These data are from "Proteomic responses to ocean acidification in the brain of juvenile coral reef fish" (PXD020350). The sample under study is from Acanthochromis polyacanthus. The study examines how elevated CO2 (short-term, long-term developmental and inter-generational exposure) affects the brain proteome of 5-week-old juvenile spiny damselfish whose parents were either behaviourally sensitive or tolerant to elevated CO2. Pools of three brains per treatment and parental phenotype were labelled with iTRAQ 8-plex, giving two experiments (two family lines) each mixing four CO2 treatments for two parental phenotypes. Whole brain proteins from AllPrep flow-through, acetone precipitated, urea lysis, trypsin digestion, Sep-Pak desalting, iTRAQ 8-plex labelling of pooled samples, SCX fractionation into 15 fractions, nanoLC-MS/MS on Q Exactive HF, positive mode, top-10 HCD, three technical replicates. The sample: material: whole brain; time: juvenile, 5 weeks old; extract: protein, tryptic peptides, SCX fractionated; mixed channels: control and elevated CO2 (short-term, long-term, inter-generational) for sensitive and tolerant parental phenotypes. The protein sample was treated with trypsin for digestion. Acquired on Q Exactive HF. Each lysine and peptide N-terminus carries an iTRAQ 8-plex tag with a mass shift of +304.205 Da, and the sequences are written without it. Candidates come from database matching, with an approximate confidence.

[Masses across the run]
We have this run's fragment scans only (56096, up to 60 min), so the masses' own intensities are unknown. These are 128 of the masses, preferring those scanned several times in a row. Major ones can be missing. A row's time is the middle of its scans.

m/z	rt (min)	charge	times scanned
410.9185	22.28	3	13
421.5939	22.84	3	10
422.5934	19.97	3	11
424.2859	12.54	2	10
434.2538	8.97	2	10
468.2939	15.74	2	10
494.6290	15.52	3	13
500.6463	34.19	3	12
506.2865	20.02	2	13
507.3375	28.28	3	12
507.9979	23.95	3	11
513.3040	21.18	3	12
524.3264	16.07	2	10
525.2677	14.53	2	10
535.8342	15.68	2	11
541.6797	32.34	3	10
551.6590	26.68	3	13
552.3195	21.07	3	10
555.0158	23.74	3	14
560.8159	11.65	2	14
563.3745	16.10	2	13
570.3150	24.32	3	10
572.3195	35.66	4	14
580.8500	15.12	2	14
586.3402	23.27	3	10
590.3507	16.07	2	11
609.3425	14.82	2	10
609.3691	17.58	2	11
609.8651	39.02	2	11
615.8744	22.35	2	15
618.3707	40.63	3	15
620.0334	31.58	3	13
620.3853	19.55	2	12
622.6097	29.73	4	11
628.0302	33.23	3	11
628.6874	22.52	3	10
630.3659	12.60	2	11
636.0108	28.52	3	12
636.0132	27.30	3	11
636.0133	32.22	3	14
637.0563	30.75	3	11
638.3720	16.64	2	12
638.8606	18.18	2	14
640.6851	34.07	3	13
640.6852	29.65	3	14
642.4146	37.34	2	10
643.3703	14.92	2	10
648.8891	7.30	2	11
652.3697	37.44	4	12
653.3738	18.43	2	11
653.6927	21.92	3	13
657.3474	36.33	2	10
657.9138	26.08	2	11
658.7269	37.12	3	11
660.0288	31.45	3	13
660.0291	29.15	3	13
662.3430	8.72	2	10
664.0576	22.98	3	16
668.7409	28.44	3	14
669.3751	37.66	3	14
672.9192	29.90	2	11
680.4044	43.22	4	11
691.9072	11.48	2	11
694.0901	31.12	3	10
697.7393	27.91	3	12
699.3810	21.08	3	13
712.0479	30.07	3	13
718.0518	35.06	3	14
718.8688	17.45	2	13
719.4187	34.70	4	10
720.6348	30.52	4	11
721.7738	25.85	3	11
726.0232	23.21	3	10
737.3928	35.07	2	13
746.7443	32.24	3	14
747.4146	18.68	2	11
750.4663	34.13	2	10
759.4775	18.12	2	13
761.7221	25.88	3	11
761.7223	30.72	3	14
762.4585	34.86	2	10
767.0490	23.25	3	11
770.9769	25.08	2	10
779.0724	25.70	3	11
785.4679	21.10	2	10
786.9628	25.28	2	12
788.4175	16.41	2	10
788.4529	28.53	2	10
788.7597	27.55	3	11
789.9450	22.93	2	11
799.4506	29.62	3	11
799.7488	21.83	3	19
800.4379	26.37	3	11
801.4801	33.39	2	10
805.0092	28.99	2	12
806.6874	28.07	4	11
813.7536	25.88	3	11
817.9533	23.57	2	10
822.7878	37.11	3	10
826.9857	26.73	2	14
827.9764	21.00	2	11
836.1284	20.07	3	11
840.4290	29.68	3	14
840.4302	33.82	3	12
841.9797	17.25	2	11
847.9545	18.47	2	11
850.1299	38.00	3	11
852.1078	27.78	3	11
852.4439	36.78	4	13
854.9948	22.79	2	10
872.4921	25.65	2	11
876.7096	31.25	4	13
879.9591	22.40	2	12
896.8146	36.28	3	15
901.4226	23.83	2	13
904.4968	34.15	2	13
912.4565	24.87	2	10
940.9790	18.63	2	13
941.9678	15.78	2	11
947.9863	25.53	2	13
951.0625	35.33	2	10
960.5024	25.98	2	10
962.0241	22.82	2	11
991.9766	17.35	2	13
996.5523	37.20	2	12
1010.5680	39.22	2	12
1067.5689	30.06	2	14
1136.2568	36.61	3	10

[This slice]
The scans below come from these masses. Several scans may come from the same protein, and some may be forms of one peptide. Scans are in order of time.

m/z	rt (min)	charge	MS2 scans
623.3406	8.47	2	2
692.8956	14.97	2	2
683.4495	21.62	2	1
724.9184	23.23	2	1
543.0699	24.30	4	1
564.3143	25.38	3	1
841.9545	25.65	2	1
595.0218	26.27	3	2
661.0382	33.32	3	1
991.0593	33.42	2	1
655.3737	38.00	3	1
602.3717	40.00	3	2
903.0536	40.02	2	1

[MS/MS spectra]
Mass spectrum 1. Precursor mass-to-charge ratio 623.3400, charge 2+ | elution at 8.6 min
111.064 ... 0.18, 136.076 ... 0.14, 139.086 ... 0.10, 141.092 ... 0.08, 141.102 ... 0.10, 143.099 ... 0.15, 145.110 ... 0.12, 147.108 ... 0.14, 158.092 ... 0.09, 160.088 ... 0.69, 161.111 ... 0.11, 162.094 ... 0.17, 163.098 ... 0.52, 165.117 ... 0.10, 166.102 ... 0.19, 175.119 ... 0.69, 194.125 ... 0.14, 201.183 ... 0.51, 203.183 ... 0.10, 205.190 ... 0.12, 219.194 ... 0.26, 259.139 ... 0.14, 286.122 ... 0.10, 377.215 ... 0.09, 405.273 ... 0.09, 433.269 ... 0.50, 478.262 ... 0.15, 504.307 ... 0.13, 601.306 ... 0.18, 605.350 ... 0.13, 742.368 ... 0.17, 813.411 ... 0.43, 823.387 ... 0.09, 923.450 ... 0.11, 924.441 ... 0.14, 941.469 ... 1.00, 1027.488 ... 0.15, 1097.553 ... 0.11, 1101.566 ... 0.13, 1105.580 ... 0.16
Fragment matches: {"y1 +R": 175.119, "y3 +TT": 377.215, "y4 +T": 478.262, "y6 +TY": 742.368, "y7 +A": 813.411, "b1 +Q": 433.269, "b2 +A": 504.307, "b3 +T": 605.350, "y1-NH3": 158.092, "y2-NH3": 259.139, "a1": 405.273, "imm. Y": 136.076}
Leading candidate: QATYTTTR (0.99)
From: Solute carrier family 25 member 11 (A0A3Q1EJX2)

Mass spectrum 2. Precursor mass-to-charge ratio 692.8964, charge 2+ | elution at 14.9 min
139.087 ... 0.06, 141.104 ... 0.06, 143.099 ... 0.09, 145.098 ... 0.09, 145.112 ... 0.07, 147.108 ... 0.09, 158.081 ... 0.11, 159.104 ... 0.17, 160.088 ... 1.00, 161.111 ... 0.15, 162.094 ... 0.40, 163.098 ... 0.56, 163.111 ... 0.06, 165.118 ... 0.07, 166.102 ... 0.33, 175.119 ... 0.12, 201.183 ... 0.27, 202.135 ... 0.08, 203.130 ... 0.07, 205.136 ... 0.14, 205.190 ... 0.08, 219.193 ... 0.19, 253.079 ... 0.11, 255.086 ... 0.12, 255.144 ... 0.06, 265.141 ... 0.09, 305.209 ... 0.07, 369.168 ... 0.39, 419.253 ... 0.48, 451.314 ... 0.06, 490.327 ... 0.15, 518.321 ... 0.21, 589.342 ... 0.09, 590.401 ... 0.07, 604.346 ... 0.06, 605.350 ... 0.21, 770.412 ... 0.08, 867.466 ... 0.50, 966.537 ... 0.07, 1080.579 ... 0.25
Fragment matches: {"y1 +R": 175.119, "y8": 770.412, "y9 +P": 867.466, "y10 +V": 966.537, "b1 +N": 419.253, "b2 +V": 518.321, "a2": 490.327, "whole tag": 305.209}
Leading candidate: NVPPPISGGSR (0.90)
From: Fibrinogen beta chain (A0A3Q1F2P3)

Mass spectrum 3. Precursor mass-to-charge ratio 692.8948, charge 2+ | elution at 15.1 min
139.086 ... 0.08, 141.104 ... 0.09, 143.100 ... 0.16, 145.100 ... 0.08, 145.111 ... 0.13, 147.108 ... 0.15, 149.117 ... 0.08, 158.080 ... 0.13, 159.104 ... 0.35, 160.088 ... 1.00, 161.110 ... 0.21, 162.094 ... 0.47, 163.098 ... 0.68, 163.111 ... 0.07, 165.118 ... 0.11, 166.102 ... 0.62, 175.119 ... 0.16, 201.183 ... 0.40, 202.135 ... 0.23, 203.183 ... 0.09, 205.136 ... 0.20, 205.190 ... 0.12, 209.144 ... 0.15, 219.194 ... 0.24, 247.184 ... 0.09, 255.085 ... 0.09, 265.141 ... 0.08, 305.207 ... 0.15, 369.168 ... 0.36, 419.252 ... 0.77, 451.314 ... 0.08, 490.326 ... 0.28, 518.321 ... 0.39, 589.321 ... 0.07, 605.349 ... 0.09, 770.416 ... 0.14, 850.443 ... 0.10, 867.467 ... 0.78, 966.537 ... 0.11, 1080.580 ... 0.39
The same precursor as scan 2 and at about the same time. Recurring here: scan 2's b1, b2, y1, y8, y9 and y10.
Fragment matches: {"y1 +R": 175.119, "y8": 770.416, "y9 +P": 867.467, "y10 +V": 966.537, "b1 +N": 419.252, "b2 +V": 518.321, "y9-NH3": 850.443, "a2": 490.326}
Leading candidate: NVPPPISGGSR (0.90)
From: Fibrinogen beta chain (A0A3Q1F2P3)

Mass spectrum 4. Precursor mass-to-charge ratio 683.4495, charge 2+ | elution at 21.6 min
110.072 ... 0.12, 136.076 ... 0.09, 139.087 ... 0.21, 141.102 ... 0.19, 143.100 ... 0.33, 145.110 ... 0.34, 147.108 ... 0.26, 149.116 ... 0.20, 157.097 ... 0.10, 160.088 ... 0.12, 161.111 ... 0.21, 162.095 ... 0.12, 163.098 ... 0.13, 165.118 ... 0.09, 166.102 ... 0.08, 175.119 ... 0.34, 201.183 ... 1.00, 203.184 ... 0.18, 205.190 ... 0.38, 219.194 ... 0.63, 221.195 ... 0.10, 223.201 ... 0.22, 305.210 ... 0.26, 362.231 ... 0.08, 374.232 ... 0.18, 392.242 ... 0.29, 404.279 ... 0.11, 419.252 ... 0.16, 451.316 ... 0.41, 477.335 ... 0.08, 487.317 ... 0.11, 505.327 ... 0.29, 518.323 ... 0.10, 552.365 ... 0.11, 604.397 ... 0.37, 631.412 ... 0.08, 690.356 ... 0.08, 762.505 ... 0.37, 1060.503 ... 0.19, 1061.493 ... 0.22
Fragment matches: {"y1 +K": 451.316, "y2 +T": 552.365, "y4 +PL": 762.505, "b1 +S": 392.242, "b2 +I": 505.327, "b3 +V": 604.397, "b2-H2O": 487.317, "a2": 477.335, "whole tag": 305.210}
Leading candidate: SIVPLTK (0.99)
From: Protein XRP2 (A0A3Q1FUY6)

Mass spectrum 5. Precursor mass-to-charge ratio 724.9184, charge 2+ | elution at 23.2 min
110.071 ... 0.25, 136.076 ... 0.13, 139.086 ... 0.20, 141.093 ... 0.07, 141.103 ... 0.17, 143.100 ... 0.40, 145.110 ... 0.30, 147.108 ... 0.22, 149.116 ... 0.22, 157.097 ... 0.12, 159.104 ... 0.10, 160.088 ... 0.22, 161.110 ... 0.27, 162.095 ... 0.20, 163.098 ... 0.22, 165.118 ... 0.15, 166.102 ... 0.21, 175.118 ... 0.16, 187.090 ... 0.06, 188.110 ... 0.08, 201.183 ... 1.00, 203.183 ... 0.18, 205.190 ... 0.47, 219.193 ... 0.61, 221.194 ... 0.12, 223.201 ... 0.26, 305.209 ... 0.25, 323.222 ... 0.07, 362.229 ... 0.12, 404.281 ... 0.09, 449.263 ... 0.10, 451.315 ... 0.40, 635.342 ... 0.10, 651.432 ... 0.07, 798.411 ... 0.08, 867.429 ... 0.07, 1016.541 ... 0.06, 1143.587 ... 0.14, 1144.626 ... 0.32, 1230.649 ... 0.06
Fragment matches: {"y1 +K": 451.315, "y3 +SL": 651.432, "b1 +G": 362.229, "b2 +S": 449.263, "b3 +W": 635.342, "b4 +Y": 798.411, "b5-H2O": 867.429, "imm. Y": 136.076, "whole tag": 305.209}
Leading candidate: GSWYSLK (0.90)
From: Fibrinogen beta chain (A0A3Q1F2P3)

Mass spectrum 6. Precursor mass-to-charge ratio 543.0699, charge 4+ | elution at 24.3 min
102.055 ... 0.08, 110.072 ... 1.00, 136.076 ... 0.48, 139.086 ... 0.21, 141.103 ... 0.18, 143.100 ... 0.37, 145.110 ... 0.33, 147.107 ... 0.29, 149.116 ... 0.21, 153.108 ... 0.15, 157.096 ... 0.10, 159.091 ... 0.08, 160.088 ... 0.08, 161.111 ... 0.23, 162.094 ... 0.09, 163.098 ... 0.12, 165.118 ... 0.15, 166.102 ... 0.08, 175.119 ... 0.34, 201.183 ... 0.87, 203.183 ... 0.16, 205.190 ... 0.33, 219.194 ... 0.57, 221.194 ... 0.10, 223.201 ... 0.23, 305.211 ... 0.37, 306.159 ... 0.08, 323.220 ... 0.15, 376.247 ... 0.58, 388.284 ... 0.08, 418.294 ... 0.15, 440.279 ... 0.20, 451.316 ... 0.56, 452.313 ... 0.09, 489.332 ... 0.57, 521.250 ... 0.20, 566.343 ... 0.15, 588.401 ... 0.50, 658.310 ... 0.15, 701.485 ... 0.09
Fragment matches: no assignments
Leading candidate: no reliable match

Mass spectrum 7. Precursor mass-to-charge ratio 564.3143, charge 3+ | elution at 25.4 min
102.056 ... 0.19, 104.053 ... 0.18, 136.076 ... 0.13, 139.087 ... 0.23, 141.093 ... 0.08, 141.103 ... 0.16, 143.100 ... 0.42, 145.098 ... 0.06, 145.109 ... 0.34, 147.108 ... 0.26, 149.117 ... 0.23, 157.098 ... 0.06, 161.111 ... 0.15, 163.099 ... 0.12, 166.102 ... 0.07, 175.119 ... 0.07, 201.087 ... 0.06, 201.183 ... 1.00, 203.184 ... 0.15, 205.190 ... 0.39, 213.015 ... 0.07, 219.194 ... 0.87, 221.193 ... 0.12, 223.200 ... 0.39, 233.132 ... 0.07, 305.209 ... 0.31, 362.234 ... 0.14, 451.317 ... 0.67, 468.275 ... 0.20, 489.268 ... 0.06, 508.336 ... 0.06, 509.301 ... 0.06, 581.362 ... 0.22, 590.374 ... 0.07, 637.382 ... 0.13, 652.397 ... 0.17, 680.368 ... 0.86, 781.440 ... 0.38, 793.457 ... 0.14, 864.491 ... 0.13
Fragment matches: {"y1 +K": 451.317, "y2 +G": 508.336, "b1 +G": 362.234, "b2 +F": 509.301, "b4 +GN": 680.368, "b5 +I": 793.457, "b6 +A": 864.491}
Leading candidate: GFGNIAFDGGK (0.99)
From: Fibrinogen beta chain (A0A3Q1F2P3)

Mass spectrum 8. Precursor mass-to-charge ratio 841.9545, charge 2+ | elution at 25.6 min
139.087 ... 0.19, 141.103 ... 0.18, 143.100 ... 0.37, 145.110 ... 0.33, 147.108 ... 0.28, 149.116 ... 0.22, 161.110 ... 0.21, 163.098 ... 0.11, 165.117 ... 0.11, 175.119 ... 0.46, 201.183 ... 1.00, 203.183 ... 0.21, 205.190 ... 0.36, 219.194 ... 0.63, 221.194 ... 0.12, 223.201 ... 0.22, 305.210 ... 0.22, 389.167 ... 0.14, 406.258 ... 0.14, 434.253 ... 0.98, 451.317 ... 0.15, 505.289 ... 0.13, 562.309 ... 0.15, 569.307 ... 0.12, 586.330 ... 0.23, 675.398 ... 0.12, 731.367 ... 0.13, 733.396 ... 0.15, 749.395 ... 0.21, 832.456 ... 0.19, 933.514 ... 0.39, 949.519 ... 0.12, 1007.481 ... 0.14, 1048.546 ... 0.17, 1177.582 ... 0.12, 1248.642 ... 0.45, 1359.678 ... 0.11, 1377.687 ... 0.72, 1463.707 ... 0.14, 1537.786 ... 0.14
Fragment matches: {"y1 +R": 175.119, "y5": 586.330, "y6 +F": 733.396, "y7 +V": 832.456, "y8 +T": 933.514, "y9 +D": 1048.546, "y11 +TV": 1248.642, "b1 +E": 434.253, "b4 +TVD": 749.395, "b6 +TV": 949.519, "y5-NH3": 569.307, "b10-NH3": 1377.687, "a1": 406.258, "whole tag": 305.210}
Leading candidate: ETVDTVFPSNIR selected as M+1 (0.99)
From: Fibrinogen beta chain (A0A3Q1F2P3)

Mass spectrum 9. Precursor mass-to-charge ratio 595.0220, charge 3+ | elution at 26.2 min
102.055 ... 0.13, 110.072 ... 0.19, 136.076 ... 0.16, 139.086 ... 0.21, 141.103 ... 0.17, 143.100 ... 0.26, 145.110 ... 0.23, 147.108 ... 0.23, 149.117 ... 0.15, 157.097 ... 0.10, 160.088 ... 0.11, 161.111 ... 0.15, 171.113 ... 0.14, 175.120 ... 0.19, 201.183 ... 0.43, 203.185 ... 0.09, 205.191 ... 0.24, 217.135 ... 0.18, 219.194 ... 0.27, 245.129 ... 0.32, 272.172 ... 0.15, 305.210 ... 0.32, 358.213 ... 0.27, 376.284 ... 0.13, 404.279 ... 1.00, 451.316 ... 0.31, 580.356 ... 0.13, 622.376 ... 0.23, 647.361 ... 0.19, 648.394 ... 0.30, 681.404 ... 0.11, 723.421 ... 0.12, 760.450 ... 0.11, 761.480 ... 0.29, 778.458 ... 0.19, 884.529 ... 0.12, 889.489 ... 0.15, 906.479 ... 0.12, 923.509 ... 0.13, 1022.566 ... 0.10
Fragment matches: {"y1 +R": 175.120, "y2 +P": 272.172, "y5 +PPR": 622.376, "y6 +T": 723.421, "y8 +AE": 923.509, "y9 +V": 1022.566, "b1 +V": 404.279, "b3 +PF": 648.394, "b4 +L": 761.480, "y8-NH3": 906.479, "a1": 376.284, "int(PFL)": 358.213, "imm. E": 102.055, "whole tag": 305.210}
Leading candidate: VPFLVAETPPRPR (0.99)
From: 5'-AMP-activated protein kinase catalytic subunit alpha-1 (A0A3Q1ERL7)
Likely also present: GDLGIEIPTEK, charge 3, m/z 594.01; its peaks: y1 451.316, y2 580.356, b4 647.361, y3 681.404, b5 760.450, y4 778.458, b6 889.489

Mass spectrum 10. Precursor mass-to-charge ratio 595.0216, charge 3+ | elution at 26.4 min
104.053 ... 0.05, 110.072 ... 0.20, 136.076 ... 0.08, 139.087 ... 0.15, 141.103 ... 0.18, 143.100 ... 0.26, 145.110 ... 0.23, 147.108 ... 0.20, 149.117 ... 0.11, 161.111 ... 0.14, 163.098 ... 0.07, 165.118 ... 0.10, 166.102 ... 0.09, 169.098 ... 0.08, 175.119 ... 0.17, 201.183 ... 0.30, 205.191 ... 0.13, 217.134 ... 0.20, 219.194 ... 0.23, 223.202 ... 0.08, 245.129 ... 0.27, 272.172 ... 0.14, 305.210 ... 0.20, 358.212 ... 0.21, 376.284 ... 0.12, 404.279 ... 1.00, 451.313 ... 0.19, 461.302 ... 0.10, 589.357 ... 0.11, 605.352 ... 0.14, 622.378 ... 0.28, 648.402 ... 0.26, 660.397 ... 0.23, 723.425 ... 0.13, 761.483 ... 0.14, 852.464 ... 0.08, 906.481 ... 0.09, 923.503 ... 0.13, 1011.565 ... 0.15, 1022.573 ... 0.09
Same precursor as scan 9 and at about the same time. The peaks in common include that scan's b3, b4, y1, y2, y5, y6, y8 and y9.
Fragment matches: {"y1 +R": 175.119, "y2 +P": 272.172, "y5 +PPR": 622.378, "y6 +T": 723.425, "y7 +E": 852.464, "y8 +A": 923.503, "y9 +V": 1022.573, "b1 +V": 404.279, "b3 +PF": 648.402, "b4 +L": 761.483, "y5-NH3": 605.352, "y8-NH3": 906.481, "a1": 376.284, "int(PF-CO)": 217.134, "int(PF)": 245.129, "int(PFL)": 358.212, "whole tag": 305.210}
Leading candidate: VPFLVAETPPRPR (0.99)
From: 5'-AMP-activated protein kinase catalytic subunit alpha-1 (A0A3Q1ERL7)

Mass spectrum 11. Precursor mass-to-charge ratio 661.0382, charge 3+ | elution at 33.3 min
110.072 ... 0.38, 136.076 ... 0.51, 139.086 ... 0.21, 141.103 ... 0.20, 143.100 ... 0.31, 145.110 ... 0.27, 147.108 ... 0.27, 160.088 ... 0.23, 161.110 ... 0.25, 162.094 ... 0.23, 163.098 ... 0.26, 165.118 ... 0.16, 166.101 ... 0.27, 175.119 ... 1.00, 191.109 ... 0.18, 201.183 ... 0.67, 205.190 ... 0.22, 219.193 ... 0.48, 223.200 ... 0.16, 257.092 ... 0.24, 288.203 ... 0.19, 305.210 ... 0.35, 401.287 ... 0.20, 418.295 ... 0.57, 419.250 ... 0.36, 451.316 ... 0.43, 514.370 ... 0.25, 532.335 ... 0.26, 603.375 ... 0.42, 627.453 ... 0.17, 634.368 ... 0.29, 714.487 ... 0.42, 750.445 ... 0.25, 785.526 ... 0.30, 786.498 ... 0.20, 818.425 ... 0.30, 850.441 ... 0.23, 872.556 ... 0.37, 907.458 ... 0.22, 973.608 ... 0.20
Fragment matches: {"y1 +R": 175.119, "y2 +L": 288.203, "y3 +L": 401.287, "y8": 786.498, "b1 +N": 419.250, "b6": 818.425, "imm. Y": 136.076, "whole tag": 305.210}
Leading candidate: NEGVGGIYTGLSAGLLR (0.90)
From: Solute carrier family 25 member 11 (A0A3Q1EJX2)

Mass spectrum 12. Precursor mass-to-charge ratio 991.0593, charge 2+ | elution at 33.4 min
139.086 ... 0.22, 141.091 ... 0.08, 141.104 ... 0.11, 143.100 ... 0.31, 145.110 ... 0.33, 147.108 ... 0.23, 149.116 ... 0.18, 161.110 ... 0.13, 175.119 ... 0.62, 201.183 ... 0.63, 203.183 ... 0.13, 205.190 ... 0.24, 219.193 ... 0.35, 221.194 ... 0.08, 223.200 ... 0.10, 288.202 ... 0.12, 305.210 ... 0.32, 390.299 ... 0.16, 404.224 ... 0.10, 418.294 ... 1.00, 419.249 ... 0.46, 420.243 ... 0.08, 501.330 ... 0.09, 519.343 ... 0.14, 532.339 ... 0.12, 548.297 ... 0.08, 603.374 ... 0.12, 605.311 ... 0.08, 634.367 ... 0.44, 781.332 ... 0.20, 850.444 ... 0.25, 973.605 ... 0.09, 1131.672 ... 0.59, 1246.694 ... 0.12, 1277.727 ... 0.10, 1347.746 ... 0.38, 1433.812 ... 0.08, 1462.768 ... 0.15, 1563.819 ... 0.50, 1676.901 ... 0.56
The same neutral mass as scan 11, at another charge and at about the same time. Recurring here: that scan's b1, y1 and y2.
Fragment matches: {"y1 +R": 175.119, "y2 +L": 288.202, "y13": 1277.727, "y15 +GV": 1433.812, "b1 +N": 419.249, "b2 +E": 548.297, "b3 +G": 605.311, "b14-NH3": 1563.819, "b15-NH3": 1676.901, "whole tag": 305.210}
Leading candidate: NEGVGGIYTGLSAGLLR (0.90)
From: Solute carrier family 25 member 11 (A0A3Q1EJX2)

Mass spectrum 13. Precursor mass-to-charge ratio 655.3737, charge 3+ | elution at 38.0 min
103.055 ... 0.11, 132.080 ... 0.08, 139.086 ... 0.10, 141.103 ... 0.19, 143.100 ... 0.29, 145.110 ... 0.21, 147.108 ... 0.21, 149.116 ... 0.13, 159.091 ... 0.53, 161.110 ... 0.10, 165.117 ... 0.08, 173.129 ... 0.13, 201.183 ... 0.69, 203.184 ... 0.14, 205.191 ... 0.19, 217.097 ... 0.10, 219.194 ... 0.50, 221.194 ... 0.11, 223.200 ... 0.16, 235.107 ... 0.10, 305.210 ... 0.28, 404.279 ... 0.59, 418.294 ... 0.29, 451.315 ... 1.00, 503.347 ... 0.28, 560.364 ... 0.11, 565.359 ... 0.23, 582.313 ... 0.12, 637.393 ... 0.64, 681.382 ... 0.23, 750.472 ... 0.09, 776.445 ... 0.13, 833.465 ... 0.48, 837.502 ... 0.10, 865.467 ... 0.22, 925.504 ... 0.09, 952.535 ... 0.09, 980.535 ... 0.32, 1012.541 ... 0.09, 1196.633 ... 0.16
Fragment matches: {"y1 +K": 451.315, "y2 +W": 637.393, "y3 +L": 750.472, "y4 +S": 837.502, "b1 +V": 404.279, "b2 +V": 503.347, "b3 +G": 560.364, "b5 +SE": 776.445, "b6 +G": 833.465, "b7 +F": 980.535, "b9-H2O": 1196.633, "a7": 952.535, "int(FS-H2O)": 217.097, "int(FS)": 235.107, "imm. W": 159.091, "whole tag": 305.210}
Leading candidate: VVGSEGFFSLWK (0.99)
From: Solute carrier family 25 member 11 (A0A3Q1EJX2)

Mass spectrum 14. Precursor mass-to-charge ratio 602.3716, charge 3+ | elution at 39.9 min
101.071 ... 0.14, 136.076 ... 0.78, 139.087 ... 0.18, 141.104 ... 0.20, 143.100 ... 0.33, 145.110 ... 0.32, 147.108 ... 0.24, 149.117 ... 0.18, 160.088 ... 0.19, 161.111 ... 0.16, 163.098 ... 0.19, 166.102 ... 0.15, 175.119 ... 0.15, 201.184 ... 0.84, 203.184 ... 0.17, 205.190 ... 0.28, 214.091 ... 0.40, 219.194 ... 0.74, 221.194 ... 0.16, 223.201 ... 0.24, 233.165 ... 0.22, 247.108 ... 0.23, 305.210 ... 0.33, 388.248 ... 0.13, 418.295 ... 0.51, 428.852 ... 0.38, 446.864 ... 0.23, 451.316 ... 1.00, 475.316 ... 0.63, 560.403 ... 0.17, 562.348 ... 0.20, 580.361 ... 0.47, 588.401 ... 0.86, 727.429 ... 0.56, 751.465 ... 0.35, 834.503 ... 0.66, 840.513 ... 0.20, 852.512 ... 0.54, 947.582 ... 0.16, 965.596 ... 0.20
Fragment matches: {"y1 +K": 451.316, "y2 +E": 580.361, "y3 +F": 727.429, "y4 +L": 840.513, "b1 +L": 418.295, "b2 +G": 475.316, "b3 +I": 588.401, "b4 +Y": 751.465, "b5 +T": 852.512, "b6 +I": 965.596, "y2-H2O": 562.348, "b5-H2O": 834.503, "b6-H2O": 947.582, "a3": 560.403, "imm. Y": 136.076, "whole tag": 305.210}
Leading candidate: LGIYTILFEK (0.99)
From: Solute carrier family 25 member 11 (A0A3Q1EJX2)

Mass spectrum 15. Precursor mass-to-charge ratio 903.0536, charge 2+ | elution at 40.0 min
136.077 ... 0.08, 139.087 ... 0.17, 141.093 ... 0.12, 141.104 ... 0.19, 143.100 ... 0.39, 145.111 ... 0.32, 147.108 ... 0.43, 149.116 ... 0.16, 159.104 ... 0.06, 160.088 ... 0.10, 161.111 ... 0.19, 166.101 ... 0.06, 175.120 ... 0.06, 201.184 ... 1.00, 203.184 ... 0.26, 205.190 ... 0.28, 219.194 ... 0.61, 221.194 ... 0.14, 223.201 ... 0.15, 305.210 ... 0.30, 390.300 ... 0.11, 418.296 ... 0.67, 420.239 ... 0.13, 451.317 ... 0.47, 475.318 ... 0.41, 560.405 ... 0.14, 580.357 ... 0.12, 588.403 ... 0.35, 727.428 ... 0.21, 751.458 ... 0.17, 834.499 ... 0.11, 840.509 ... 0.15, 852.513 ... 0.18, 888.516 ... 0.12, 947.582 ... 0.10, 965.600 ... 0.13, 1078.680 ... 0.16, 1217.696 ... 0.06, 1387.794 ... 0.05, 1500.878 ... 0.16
Same neutral mass as scan 14, at another charge and at about the same time. The peaks in common include that scan's b3, b4, b5, b6, y1, y2, y3 and y4.
Fragment matches: {"y1 +K": 451.317, "y2 +E": 580.357, "y3 +F": 727.428, "y4 +L": 840.509, "y7 +YTI": 1217.696, "y9 +GI": 1387.794, "b1 +L": 418.296, "b2 +G": 475.318, "b3 +I": 588.403, "b4 +Y": 751.458, "b5 +T": 852.513, "b6 +I": 965.600, "b7 +L": 1078.680, "b5-H2O": 834.499, "b6-H2O": 947.582, "a1": 390.300, "a3": 560.405, "imm. Y": 136.077, "whole tag": 305.210}
Leading candidate: LGIYTILFEK (0.99)
From: Solute carrier family 25 member 11 (A0A3Q1EJX2)

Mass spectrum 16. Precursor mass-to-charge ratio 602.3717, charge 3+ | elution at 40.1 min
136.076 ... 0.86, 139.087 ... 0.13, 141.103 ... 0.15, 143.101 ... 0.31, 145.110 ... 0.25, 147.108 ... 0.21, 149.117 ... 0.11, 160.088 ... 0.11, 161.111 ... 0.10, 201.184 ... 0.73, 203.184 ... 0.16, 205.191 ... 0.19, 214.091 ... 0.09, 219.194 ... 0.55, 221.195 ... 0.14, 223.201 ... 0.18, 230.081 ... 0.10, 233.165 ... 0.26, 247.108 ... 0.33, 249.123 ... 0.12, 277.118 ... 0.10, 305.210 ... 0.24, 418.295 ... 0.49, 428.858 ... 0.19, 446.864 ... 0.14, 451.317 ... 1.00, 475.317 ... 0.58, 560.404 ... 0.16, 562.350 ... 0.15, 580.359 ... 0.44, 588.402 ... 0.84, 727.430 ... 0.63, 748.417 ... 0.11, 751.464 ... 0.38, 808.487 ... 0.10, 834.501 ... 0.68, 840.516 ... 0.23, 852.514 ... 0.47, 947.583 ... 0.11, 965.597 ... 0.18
The same precursor as scan 14 and at about the same time. The peaks in common include that scan's b3, b4, b5, b6, y1, y2, y3 and y4.
Fragment matches: {"y1 +K": 451.317, "y2 +E": 580.359, "y3 +F": 727.430, "y4 +L": 840.516, "b1 +L": 418.295, "b2 +G": 475.317, "b3 +I": 588.402, "b4 +Y": 751.464, "b5 +T": 852.514, "b6 +I": 965.597, "y2-H2O": 562.350, "b5-H2O": 834.501, "b6-H2O": 947.583, "a3": 560.404, "int(FE-CO)": 249.123, "int(FE)": 277.118, "imm. Y": 136.076, "whole tag": 305.210}
Leading candidate: LGIYTILFEK (0.99)
From: Solute carrier family 25 member 11 (A0A3Q1EJX2)

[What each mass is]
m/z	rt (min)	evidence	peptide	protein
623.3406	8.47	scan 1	QATYTTTR	Solute carrier family 25 member 11 (A0A3Q1EJX2)
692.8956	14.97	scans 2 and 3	NVPPPISGGSR	Fibrinogen beta chain (A0A3Q1F2P3)
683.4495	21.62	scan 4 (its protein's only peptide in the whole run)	SIVPLTK	Protein XRP2 (A0A3Q1FUY6) (rests on one peptide)
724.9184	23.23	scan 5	GSWYSLK	Fibrinogen beta chain (A0A3Q1F2P3)
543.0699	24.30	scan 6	unlabelled	-
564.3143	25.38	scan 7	GFGNIAFDGGK	Fibrinogen beta chain (A0A3Q1F2P3)
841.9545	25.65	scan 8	ETVDTVFPSNIR selected as M+1	Fibrinogen beta chain (A0A3Q1F2P3)
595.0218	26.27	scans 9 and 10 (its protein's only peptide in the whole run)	VPFLVAETPPRPR	5'-AMP-activated protein kinase catalytic subunit alpha-1 (A0A3Q1ERL7) (rests on one peptide)
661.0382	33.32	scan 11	NEGVGGIYTGLSAGLLR	Solute carrier family 25 member 11 (A0A3Q1EJX2)
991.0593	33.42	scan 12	NEGVGGIYTGLSAGLLR	Solute carrier family 25 member 11 (A0A3Q1EJX2)
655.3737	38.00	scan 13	VVGSEGFFSLWK	Solute carrier family 25 member 11 (A0A3Q1EJX2)
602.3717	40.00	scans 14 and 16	LGIYTILFEK	Solute carrier family 25 member 11 (A0A3Q1EJX2)
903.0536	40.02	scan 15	LGIYTILFEK	Solute carrier family 25 member 11 (A0A3Q1EJX2)

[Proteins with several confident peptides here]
- Scans 1, 11, 12, 13, 14, 15 and 16: 4 peptides of Solute carrier family 25 member 11 (A0A3Q1EJX2). These scans cover residues 64-98 and 233-244 of its 278 residues.
- Scans 2, 3, 5, 7 and 8: 4 peptides of Fibrinogen beta chain (A0A3Q1F2P3). These scans cover residues 85-95, 212-223, 329-339 and 498-504 of its 517 residues.